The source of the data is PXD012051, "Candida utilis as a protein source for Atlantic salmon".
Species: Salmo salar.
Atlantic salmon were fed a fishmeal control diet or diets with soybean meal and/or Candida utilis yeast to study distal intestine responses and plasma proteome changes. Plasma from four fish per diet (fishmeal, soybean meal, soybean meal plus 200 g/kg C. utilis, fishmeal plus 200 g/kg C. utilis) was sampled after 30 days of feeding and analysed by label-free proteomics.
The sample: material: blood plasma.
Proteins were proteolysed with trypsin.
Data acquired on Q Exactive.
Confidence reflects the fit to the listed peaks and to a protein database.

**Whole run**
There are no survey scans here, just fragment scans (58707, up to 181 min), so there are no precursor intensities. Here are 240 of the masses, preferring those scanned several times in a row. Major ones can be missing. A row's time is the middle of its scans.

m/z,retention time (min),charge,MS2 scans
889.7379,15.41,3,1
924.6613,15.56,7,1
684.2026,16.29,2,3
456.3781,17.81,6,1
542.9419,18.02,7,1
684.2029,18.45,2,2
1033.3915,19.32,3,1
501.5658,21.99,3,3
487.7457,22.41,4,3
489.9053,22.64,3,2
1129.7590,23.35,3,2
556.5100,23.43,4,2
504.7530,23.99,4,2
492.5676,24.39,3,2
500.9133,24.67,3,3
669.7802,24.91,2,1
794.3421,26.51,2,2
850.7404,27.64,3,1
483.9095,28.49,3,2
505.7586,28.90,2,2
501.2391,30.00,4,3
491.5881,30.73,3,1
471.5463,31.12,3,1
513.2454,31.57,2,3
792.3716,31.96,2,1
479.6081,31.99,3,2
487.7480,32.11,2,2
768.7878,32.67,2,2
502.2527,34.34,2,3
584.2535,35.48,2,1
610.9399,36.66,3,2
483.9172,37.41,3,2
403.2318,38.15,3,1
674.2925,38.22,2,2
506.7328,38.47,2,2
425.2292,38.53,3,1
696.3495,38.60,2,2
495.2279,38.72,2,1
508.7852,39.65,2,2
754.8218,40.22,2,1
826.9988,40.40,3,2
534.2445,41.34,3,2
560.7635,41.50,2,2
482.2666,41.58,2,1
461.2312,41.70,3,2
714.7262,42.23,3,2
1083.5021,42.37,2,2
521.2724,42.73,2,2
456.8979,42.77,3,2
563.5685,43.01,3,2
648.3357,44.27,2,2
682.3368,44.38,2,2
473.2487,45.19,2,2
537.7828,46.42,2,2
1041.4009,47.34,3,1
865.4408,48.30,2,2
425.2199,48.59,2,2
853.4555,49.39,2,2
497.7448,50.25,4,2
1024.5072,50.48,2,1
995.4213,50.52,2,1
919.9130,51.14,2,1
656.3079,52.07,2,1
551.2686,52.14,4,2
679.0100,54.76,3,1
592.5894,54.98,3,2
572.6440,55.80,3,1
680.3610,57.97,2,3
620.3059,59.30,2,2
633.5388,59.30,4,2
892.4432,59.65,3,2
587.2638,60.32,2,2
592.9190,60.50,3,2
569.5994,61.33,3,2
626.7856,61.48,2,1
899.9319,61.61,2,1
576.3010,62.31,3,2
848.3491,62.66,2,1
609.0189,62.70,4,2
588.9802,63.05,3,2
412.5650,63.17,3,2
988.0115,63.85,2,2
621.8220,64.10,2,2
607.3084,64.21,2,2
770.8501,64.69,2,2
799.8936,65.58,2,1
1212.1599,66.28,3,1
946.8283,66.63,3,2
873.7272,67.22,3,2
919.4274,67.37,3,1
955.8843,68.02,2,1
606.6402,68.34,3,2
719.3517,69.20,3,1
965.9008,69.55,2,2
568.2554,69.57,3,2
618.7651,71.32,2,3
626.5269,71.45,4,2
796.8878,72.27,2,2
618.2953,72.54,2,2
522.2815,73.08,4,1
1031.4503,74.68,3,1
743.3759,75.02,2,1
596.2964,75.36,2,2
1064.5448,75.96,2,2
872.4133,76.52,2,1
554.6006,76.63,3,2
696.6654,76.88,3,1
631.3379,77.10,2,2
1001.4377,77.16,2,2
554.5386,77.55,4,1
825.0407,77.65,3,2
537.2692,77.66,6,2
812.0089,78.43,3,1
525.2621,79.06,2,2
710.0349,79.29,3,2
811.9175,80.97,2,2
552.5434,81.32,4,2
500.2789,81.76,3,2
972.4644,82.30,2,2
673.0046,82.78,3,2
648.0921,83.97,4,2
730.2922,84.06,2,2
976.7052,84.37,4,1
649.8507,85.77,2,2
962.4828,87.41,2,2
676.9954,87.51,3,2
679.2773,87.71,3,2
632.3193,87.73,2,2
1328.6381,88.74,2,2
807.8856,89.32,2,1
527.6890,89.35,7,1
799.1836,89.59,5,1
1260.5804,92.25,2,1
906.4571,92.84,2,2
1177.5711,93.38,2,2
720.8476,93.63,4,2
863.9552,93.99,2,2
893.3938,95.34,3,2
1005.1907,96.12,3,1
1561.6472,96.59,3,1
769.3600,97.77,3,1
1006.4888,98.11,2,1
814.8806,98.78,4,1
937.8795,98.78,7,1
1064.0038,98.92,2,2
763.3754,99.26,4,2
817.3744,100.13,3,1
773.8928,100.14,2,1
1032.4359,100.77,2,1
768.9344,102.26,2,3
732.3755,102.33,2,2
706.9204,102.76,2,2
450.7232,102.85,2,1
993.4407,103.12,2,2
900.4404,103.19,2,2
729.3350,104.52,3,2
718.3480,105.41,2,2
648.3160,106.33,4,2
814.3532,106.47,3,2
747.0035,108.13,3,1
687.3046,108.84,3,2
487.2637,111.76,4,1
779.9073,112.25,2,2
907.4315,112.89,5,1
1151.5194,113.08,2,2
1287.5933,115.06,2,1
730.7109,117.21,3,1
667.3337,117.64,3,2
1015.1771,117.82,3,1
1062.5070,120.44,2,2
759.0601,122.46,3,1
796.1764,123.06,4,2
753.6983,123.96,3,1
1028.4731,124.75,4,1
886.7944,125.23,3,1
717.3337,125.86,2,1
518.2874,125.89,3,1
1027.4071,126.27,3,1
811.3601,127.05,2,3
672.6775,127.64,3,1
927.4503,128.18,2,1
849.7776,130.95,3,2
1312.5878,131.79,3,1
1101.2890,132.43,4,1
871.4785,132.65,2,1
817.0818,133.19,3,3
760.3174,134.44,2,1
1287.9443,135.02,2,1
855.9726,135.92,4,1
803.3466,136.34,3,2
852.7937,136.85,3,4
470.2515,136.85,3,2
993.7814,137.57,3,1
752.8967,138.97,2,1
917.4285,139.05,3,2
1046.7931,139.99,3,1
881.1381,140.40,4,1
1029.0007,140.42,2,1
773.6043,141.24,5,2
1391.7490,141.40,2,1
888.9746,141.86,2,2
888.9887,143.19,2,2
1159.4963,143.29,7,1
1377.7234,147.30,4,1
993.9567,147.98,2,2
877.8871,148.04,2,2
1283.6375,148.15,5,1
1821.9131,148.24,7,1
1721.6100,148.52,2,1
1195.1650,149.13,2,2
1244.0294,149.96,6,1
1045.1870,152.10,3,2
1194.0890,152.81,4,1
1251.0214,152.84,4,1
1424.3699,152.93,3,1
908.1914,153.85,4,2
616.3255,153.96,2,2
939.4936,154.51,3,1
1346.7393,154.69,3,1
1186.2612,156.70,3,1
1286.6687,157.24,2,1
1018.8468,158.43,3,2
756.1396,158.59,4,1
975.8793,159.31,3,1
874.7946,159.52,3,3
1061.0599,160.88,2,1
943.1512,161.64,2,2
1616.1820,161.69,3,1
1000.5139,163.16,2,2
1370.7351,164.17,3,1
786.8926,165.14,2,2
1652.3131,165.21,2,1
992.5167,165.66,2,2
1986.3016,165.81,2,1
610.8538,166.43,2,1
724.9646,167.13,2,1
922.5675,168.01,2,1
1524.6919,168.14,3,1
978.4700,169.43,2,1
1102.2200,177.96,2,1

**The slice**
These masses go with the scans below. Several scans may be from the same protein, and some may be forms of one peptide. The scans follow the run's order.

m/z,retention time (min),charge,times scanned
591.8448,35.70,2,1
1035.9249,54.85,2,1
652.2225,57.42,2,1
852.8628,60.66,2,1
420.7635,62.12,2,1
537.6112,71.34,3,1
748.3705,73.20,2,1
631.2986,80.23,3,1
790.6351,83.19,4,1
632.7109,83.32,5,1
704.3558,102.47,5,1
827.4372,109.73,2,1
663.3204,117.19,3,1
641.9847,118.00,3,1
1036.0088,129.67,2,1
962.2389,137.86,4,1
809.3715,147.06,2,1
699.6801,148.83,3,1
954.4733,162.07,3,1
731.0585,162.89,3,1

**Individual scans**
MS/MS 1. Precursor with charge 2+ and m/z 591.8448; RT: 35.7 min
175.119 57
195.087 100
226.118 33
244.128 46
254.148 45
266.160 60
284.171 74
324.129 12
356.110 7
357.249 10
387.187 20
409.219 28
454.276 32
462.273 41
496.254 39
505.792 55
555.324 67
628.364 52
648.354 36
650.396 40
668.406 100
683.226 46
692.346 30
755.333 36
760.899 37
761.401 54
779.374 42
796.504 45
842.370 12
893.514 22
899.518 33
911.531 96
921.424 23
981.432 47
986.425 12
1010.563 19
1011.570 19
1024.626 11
Ions assigned: y2 +HK at 284.17 | y4 +GL at 454.28 | y5 +T at 555.32 | y6 +L at 668.41 | y7 +K at 796.50 | y8 +D at 911.53 | b4 at 387.19 | b6 +KL at 628.36 | b9 +TGL at 899.52 | y2-H2O at 266.16 | y6-H2O at 650.40 | y8-H2O at 893.51 | b3-H2O at 254.15 | int(DK) at 244.13 | int(TGLH) at 409.22
Peptide candidates: {"GTIDKLTGLHK": "confident, 99%"}

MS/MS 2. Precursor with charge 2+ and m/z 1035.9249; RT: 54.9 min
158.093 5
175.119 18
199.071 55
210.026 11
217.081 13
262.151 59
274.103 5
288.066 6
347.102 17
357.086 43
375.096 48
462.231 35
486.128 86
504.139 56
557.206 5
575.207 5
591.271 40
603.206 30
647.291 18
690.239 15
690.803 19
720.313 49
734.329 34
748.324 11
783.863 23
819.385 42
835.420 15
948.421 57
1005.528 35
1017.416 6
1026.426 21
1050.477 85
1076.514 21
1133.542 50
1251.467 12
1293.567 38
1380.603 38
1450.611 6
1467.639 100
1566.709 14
Ions assigned: y1 +R at 175.12 | y2 +S at 262.15 | y4 +AE at 462.23 | y5 +E at 591.27 | y6 +E at 720.31 | y7 +V at 819.39 | y8 +E at 948.42 | y1-NH3 at 158.09 | int(GSE) at 274.10
Peptide candidates: {"C(+57.02)LGSEGSSC(+57.02)GQEVEEAESR": "fairly confident, 90%"}

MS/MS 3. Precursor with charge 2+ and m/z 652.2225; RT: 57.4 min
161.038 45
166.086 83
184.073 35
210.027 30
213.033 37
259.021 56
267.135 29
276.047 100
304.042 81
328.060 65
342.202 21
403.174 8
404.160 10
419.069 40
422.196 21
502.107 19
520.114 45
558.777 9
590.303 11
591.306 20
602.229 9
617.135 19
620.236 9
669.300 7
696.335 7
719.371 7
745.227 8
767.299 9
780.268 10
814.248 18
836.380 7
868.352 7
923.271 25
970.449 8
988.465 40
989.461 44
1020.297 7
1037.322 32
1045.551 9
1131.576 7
Ions assigned: nothing assigned
Peptide candidates: no confident match

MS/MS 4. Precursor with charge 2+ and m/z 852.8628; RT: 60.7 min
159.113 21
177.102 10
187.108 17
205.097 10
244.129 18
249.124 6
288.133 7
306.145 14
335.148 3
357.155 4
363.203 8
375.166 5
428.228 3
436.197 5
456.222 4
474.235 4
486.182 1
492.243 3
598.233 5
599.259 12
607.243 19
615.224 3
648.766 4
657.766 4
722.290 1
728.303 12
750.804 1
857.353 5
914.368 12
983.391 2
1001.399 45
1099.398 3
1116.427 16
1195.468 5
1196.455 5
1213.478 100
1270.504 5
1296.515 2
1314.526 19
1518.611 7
Ions assigned: y2 +C(+57.02)R at 335.15 | y3 +T at 436.20 | y4 +Y at 599.26 | y5 +E at 728.30 | y6 +E at 857.35 | y7 +G at 914.37 | y8 +S at 1001.40 | y9 +D at 1116.43 | y10 +P at 1213.48 | y10++ at 607.24 | y11 +T at 1314.53 | y11++ at 657.77 | y13 +GF at 1518.61 | b2 +SV at 187.11 | b3 +G at 244.13 | b5 +FT at 492.24 | y8-H2O at 983.39 | y9-NH3 at 1099.40 | y10-H2O at 1195.47 | y10-NH3 at 1196.46 | y10-H2O++ at 598.23 | y11-H2O at 1296.52 | y11-H2O++ at 648.77 | y12-H2O++ at 722.29 | y13-H2O++ at 750.80 | b5-H2O at 474.24 | a2 at 159.11 | int(GF-CO) at 177.10 | int(GF) at 205.10 | int(FT) at 249.12 | int(GFT-H2O) at 288.13 | int(GFT) at 306.15 | int(PDSGE) at 486.18 | int(PDSGEE) at 615.22
Peptide candidates: {"SVGFTPDSGEEYTC(+57.02)R": "confident, 99%"}

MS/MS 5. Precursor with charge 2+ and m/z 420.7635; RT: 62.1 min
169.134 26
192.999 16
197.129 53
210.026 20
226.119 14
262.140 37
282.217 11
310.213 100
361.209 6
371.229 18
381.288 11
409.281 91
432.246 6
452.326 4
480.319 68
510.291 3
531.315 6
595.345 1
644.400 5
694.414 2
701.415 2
Ions assigned: y2 +DK at 262.14 | y4 +VA at 432.25 | y7++ +IVP at 371.23 | b4 at 409.28 | b7 +VAD at 694.41 | a4 at 381.29 | int(IVP) at 310.21
Peptide candidates: {"VIVPVADK": "doubtful, 25%", "PVLPVTSK": "doubtful, 20%", "VIPVVADK": "doubtful, 5%"}

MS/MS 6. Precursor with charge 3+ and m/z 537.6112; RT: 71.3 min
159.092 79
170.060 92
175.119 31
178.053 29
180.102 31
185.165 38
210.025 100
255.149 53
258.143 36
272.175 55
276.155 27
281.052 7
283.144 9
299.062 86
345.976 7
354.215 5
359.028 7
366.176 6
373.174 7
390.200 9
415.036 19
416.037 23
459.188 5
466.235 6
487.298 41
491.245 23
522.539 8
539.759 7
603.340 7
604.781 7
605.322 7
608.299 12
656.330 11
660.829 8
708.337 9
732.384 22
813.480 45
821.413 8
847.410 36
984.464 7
Ions assigned: y2 +EK at 276.16 | y3 +N at 390.20 | y4 +T at 491.25 | y6 +QI at 732.38 | y7 +N(+0.98) at 847.41 | y8 +H at 984.46 | y11++ +VLD at 656.33 | y2-H2O at 258.14 | y3-NH3 at 373.17 | a2 at 272.18 | int(LDH) at 366.18 | imm. W at 159.09
Peptide candidates: {"WLVLDHN(+0.98)QITNEK": "confident, 98%"}

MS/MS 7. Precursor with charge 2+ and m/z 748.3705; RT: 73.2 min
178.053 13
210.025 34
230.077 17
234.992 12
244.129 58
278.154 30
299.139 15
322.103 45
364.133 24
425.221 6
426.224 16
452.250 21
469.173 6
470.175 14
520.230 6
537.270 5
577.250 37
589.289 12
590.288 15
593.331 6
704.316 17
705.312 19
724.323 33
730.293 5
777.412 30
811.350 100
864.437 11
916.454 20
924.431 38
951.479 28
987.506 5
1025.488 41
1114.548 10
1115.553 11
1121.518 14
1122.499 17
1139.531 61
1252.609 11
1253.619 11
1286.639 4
Ions assigned: y4 at 520.23 | y5 +G at 577.25 | y6 +F at 724.32 | y7 +S at 811.35 | y8 +L at 924.43 | y9 +T at 1025.49 | y10 +N at 1139.53 | y11 +I at 1252.61 | b3 +SGV at 244.13 | y10-H2O at 1121.52 | y10-NH3 at 1122.50 | y11 isotope at 1253.62
Peptide candidates: {"SGVINTLSFGGQC(+57.02)R": "confident, 99%"}

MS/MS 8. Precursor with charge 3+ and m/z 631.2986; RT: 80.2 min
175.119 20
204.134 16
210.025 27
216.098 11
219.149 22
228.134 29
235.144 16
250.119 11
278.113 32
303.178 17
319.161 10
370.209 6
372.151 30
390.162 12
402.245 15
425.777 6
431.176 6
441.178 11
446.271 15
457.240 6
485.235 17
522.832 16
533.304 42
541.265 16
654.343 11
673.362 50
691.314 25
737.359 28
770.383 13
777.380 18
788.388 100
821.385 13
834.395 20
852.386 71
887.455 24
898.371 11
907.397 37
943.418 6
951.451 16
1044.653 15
Ions assigned: y1 +R at 175.12 | y3 +GA at 303.18 | y4 +V at 402.25 | y6 +C(+57.02)E at 691.31 | y8 +SE at 907.40 | b7 at 654.34
Peptide candidates: {"LPDSAVAVTMSEC(+57.02)EVGAR": "fairly confident, 90%"}

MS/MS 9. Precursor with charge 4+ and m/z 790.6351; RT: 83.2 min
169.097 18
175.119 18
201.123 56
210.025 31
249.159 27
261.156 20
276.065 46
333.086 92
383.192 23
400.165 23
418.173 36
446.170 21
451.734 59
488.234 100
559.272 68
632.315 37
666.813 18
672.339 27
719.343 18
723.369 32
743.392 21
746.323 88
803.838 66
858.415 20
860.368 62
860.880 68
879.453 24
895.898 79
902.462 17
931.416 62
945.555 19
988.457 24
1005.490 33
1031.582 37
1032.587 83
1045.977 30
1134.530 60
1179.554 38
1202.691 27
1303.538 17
Ions assigned: y1 +R at 175.12 | y5 at 632.32 | y7 +NR at 902.46 | y7++ at 451.73 | y12++ at 746.32 | y13++ +D at 803.84 | y15++ +AI at 895.90 | y16++ +A at 931.42 | b5 at 672.34 | a2 at 201.12 | int(PAVD) at 383.19
Peptide candidates: {"DIKEWKPAVDLAAIDC(+57.02)ANEDNRPIC(+57.02)SR at M+3": "fairly confident, 90%"}

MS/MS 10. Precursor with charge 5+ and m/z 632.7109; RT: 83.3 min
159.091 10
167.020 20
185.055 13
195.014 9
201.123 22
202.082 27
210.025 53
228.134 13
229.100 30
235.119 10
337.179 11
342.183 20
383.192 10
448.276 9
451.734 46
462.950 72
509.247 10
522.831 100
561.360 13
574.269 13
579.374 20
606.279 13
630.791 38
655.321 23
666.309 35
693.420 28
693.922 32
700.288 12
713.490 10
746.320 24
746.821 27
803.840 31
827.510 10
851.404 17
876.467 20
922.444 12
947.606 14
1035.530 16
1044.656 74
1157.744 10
Ions assigned: y7++ at 451.73 | y8++ +D at 509.25 | y10++ +NE at 630.79 | y11++ +A at 666.31 | y12++ +C(+57.02) at 746.32 | y13++ +D at 803.84 | b4-NH3++ at 235.12 | a2 at 201.12 | int(PAVD) at 383.19 | imm. W at 159.09 | y12++ isotope at 746.82
Peptide candidates: {"DIKEWKPAVDLAAIDC(+57.02)ANEDNRPIC(+57.02)SR at M+3": "tentative, 60%"}

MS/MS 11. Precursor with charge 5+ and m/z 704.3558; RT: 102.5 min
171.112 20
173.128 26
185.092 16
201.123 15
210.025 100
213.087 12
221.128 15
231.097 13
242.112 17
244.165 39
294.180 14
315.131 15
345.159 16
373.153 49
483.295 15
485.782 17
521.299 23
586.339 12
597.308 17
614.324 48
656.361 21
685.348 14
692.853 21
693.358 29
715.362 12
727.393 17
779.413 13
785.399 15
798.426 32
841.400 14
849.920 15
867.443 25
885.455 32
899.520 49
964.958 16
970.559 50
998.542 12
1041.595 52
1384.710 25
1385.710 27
Ions assigned: y2 +PK at 244.17 | y8 at 899.52 | y9 +A at 970.56 | y9++ at 485.78 | y10 +A at 1041.60 | y10++ at 521.30 | b5 at 483.30 | b6 +M at 614.32 | b8 +PS at 798.43 | b9 +S at 885.46 | b10 +L at 998.54 | y13-NH3++ at 656.36 | b6-NH3 at 597.31 | b9-H2O at 867.44 | a6 at 586.34 | int(SL-CO) at 173.13 | int(PS) at 185.09 | int(SL) at 201.12 | int(ET-H2O) at 213.09 | int(ET) at 231.10 | int(PSG) at 242.11 | int(AAGD) at 315.13 | int(PSGM) at 373.15
Peptide candidates: {"KLPSGMPSSLETFYGDHNDISSIAAGDLKELPK": "fairly confident, 90%"}

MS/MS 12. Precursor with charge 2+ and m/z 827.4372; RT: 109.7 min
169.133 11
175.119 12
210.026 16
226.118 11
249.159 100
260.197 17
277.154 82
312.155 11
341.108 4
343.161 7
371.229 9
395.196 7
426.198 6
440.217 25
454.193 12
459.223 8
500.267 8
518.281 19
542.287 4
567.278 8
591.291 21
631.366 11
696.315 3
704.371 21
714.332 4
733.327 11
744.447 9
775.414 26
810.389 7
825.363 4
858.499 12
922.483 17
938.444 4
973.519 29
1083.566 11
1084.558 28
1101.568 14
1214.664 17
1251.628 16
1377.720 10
Ions assigned: y2 +IK at 260.20 | y4 +EE at 518.28 | y5 +I at 631.37 | y6 +L at 744.45 | y7 +N at 858.50 | y8 +N(+0.98) at 973.52 | y9 +Q at 1101.57 | y10 +L at 1214.66 | y11 +Y at 1377.72 | b2 +YL at 277.15 | b3 +Y at 440.22 | y3-H2O at 371.23 | y4-H2O at 500.27 | y9-H2O at 1083.57 | y9-NH3 at 1084.56 | y9-H2O++ at 542.29 | a2 at 249.16 | int(N(+0.98)NL) at 343.16
Peptide candidates: {"YLYLQN(+0.98)NLIEEIK": "fairly confident, 90%", "YLYLQNN(+0.98)LIEEIK": "doubtful, 10%"}

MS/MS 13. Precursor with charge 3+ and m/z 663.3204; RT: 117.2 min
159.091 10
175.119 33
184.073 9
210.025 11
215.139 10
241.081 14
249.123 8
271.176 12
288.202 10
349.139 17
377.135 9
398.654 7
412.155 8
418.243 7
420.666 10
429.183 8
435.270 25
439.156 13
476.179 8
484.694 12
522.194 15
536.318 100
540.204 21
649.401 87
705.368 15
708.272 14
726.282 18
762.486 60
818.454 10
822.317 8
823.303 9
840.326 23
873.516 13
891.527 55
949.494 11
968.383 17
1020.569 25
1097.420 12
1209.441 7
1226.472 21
Ions assigned: y1 +R at 175.12 | y2 +L at 288.20 | y3 +F at 435.27 | y4 +T at 536.32 | y5 +L at 649.40 | y6 +L at 762.49 | y7 +E at 891.53 | y8 +E at 1020.57 | b4 at 439.16 | b5 +T at 540.20 | b6 +W at 726.28 | b7 +N at 840.33 | b7++ at 420.67 | b8 +Q at 968.38 | b8++ at 484.69 | b9 +E at 1097.42 | b10 +E at 1226.47 | y2-NH3 at 271.18 | y3-NH3 at 418.24 | y7-H2O at 873.52 | b5-H2O at 522.19 | b6-H2O at 708.27 | b7-H2O at 822.32 | b7-NH3 at 823.30 | b7-NH3++ at 412.16 | b8-NH3++ at 476.18 | b10-NH3 at 1209.44 | int(LT) at 215.14 | int(TF) at 249.12 | imm. W at 159.09
Peptide candidates: {"N(+0.98)GEHTWNQEELLTFLR": "fairly confident, 95%"}

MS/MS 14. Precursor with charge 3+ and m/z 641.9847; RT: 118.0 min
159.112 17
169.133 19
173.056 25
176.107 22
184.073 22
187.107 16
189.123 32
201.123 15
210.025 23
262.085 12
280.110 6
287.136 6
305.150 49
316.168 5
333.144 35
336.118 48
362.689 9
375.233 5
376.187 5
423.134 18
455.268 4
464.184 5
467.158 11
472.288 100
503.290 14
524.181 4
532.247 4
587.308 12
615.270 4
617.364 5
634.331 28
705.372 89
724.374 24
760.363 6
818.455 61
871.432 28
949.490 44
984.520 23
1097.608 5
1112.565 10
Ions assigned: y3 +TVR at 375.23 | y4 +P at 472.29 | y5 +D at 587.31 | y6 +H at 724.37 | y6++ at 362.69 | y7 +F at 871.43 | y8 +L at 984.52 | y9 +I at 1097.61 | y12++ +C(+57.02)FD at 760.36 | y4-NH3 at 455.27 | int(FDI) at 376.19 | int(C(+57.02)FD) at 423.13 | int(TC(+57.02)FD) at 524.18
Peptide candidates: {"GVFTC(+57.02)FDILFHDPTVR": "confident, 99%"}

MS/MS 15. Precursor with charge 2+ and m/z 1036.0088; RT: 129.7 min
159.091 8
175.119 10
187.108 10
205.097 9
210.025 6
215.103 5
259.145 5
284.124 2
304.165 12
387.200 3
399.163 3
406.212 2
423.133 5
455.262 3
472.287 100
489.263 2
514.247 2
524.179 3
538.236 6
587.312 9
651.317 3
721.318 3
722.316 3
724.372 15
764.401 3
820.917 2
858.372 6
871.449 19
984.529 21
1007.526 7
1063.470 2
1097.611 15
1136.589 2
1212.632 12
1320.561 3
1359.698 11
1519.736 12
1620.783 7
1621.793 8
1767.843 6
Against scan 14, this peptide measures about 147.07 Da heavier. The peaks in common include scan 14's y4, y5, y6, y7, y8 and y9.
Ions assigned: y1 +R at 175.12 | y4 +PTV at 472.29 | y5 +D at 587.31 | y6 +H at 724.37 | y7 +F at 871.45 | y8 +L at 984.53 | y9 +I at 1097.61 | y10 +D at 1212.63 | y11 +F at 1359.70 | y12 +C(+57.02) at 1519.74 | y13 +T at 1620.78 | y14 +F at 1767.84 | b2 +FG at 205.10 | b3 +V at 304.17 | y4-NH3 at 455.26 | int(C(+57.02)FD) at 423.13 | int(TC(+57.02)FD) at 524.18 | y13 isotope at 1621.79
Peptide candidates: {"FGVFTC(+57.02)FDILFHDPTVR": "confident, 99%"}

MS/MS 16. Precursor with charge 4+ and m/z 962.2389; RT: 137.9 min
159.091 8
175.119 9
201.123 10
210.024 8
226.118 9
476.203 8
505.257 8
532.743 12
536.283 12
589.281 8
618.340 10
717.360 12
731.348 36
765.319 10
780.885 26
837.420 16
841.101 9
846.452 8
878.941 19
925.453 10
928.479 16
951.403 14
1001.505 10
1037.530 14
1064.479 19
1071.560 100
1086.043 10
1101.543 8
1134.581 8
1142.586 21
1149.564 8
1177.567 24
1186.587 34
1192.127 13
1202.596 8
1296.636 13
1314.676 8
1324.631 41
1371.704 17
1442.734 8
Ions assigned: y1 +R at 175.12 | y4 +QAM at 505.26 | y5 +L at 618.34 | y7 +EV at 846.45 | y9 +PQ at 1071.56 | y9++ at 536.28 | y10 +D at 1186.59 | y11 +K at 1314.68 | y12 +G at 1371.70 | y13 +A at 1442.73 | y20++ at 1086.04 | y21++ +L at 1142.59 | y22++ +V at 1192.13 | b6 at 765.32 | b7 +W at 951.40 | b7++ at 476.20 | b8 +I at 1064.48 | b8++ at 532.74 | b9 +L at 1177.57 | b9++ at 589.28 | b10 +F at 1324.63 | b11++ +H at 731.35 | b12++ +V at 780.89 | b13++ +L at 837.42 | b16++ +TVQ at 1001.51 | b18++ +AE at 1101.54 | b14-H2O++ at 878.94 | b15-H2O++ at 928.48 | a9 at 1149.56 | a10 at 1296.64 | int(TV) at 201.12 | int(PQ) at 226.12 | imm. W at 159.09
Peptide candidates: {"RYPC(+57.02)GMWILFHVLTVQAEEAAGKDPQEVLQAMR at M+2": "confident, 99%"}

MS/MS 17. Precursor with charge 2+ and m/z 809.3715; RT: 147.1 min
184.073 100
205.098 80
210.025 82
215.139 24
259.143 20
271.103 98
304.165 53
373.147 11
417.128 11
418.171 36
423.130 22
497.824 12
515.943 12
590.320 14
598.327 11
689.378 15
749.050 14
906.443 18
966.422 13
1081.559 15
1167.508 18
Against scan 15, this peptide measures about 453.27 Da lighter. The peaks in common include that scan's b2 and b3. Shifted by that mass: scan 15's y6 to 271.10 (y2 here), y7 to 418.17 (y3 here), y11 to 906.44 (y7 here), y13 to 1167.51 (y9 here).
Ions assigned: y2 +HD at 271.10 | y3 +F at 418.17 | y7 at 906.44 | y9 +TC(+57.02) at 1167.51 | b2 +FG at 205.10 | b3 +V at 304.17 | int(C(+57.02)FD) at 423.13
Peptide candidates: {"FGVFTC(+57.02)FDILFHD": "confident, 99%"}

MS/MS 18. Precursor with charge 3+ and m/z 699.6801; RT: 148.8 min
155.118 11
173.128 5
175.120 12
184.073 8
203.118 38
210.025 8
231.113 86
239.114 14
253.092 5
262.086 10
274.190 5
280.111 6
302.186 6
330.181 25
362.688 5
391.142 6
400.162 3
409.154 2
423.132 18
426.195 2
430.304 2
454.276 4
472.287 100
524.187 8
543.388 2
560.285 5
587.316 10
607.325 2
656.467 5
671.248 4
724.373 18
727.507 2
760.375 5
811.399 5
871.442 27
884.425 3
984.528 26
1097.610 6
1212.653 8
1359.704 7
Compared with scan 15, this peptide measures about 26.02 Da heavier. Shared peaks include that scan's y1, y4, y5, y6, y7, y8, y9 and y11. Moved by the same mass: that scan's b2 to 231.11, b3 to 330.18.
Ions assigned: y1 +R at 175.12 | y2 +V at 274.19 | y4 +PT at 472.29 | y5 +D at 587.32 | y6 +H at 724.37 | y6++ at 362.69 | y7 +F at 871.44 | y8 +L at 984.53 | y9 +I at 1097.61 | y11 +FD at 1359.70 | y12++ +C(+57.02) at 760.38 | y14++ +FT at 884.43 | b2 +(+26.02)-FG at 231.11 | b3 +V at 330.18 | y4-H2O at 454.28 | b5-H2O at 560.29 | a2 at 203.12 | a3 at 302.19 | int(HD) at 253.09 | int(TC(+57.02)) at 262.09 | int(FTC(+57.02)-H2O) at 391.14 | int(FHD) at 400.16 | int(FTC(+57.02)) at 409.15 | int(C(+57.02)FD) at 423.13
Peptide candidates: {"(+26.02)-FGVFTC(+57.02)FDILFHDPTVR": "fairly confident, 85%"}

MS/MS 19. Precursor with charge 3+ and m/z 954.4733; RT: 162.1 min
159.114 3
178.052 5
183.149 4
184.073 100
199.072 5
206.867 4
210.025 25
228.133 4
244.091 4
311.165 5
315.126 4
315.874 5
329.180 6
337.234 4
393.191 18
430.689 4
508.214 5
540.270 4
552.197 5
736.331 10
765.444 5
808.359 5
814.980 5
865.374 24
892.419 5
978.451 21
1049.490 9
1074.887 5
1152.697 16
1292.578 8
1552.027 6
Ions assigned: y3 +MSR at 393.19 | y4 +D at 508.21 | y6 +LD at 736.33 | y7 +E at 865.37 | y8 +I at 978.45 | y9 +A at 1049.49 | y11 +NE at 1292.58 | b3 +NTL at 329.18 | b2-NH3 at 199.07 | b5-NH3 at 540.27 | b7-H2O at 765.44
Peptide candidates: {"NTLVELLSELTQVENEAIELDDMSR": "fairly confident, 90%"}

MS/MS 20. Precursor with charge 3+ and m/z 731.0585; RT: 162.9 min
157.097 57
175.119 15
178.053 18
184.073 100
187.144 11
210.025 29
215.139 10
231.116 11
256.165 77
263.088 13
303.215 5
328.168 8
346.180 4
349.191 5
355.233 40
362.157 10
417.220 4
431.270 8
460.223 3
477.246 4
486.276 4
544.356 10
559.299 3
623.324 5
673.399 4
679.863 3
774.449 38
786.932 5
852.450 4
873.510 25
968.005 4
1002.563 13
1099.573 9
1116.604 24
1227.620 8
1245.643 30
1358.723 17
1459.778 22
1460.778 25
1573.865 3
Ions assigned: y1 +R at 175.12 | y11 at 1245.64 | y11++ at 623.32 | y12 +L at 1358.72 | y12++ at 679.86 | y13 +T at 1459.78 | b9 at 1002.56 | y11-H2O at 1227.62 | a2 at 215.14 | y13 isotope at 1460.78
Peptide candidates: {"LEVFLETLGFIEEGPVLER at M+1": "doubtful, 25%"}

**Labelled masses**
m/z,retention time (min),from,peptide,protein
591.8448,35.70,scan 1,GTIDKLTGLHK,lum
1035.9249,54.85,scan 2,C(+57.02)LGSEGSSC(+57.02)GQEVEEAESR,Biotinidase (A0A1S3M651)
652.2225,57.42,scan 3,unlabelled,-
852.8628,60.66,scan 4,SVGFTPDSGEEYTC(+57.02)R,B2m
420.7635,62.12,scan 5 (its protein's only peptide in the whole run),VIVPVADK (only a guess),"Cadherin-like protein 26 (A0A1S3MCN9), if the peptide is right (rests on one peptide)"
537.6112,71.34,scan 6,WLVLDHN(+0.98)QITNEK,lum
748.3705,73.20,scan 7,SGVINTLSFGGQC(+57.02)R,c7b
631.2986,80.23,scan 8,LPDSAVAVTMSEC(+57.02)EVGAR,c7b
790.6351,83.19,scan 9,DIKEWKPAVDLAAIDC(+57.02)ANEDNRPIC(+57.02)SR at M+3,Sulfhydryl oxidase (A0A1S3PBL0)
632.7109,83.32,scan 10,DIKEWKPAVDLAAIDC(+57.02)ANEDNRPIC(+57.02)SR at M+3 (uncertain),"Sulfhydryl oxidase (A0A1S3PBL0), if the peptide is right"
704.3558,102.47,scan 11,KLPSGMPSSLETFYGDHNDISSIAAGDLKELPK,lum
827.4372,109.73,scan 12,YLYLQN(+0.98)NLIEEIK (site uncertain),lum
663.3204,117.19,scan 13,N(+0.98)GEHTWNQEELLTFLR,Sulfhydryl oxidase (A0A1S3PBL0)
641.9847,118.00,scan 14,GVFTC(+57.02)FDILFHDPTVR,Biotinidase (A0A1S3M651)
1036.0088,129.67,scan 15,FGVFTC(+57.02)FDILFHDPTVR,Biotinidase (A0A1S3M651)
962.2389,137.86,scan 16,RYPC(+57.02)GMWILFHVLTVQAEEAAGKDPQEVLQAMR at M+2,Sulfhydryl oxidase (A0A1S3PBL0)
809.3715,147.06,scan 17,FGVFTC(+57.02)FDILFHD,Biotinidase (A0A1S3M651)
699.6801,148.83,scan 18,(+26.02)-FGVFTC(+57.02)FDILFHDPTVR,Biotinidase (A0A1S3M651)
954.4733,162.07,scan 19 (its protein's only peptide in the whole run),NTLVELLSELTQVENEAIELDDMSR,SMS1A (rests on one peptide)
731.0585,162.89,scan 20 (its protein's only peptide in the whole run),LEVFLETLGFIEEGPVLER at M+1 (only a guess),"Protein asteroid homolog 1-like (A0ABM3ERR2), if the peptide is right (rests on one peptide)"

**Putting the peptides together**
- Scans 1, 6, 11 and 12: 4 peptides of Lumican (lum, A0A1S3N0Y4). These scans cover residues 89-101, 114-126, 130-140 and 220-252 of its 360 residues.
- Scans 2, 14, 15, 17 and 18: 4 peptides of Biotinidase (LOC106570600, A0A1S3M651). These scans cover residues 220-236 and 531-549 of its 612 residues.
- Scans 7 and 8: 2 peptides of Complement component C7 (c7b, A0A1S3LH18). These scans cover residues 155-168 and 777-794 of its 812 residues.
- Scans 9, 13 and 16: 3 peptides of Sulfhydryl oxidase (LOC106584316, A0A1S3PBL0). These scans cover residues 95-121, 414-446 and 523-538 of its 812 residues. Scan 10 may belong here too.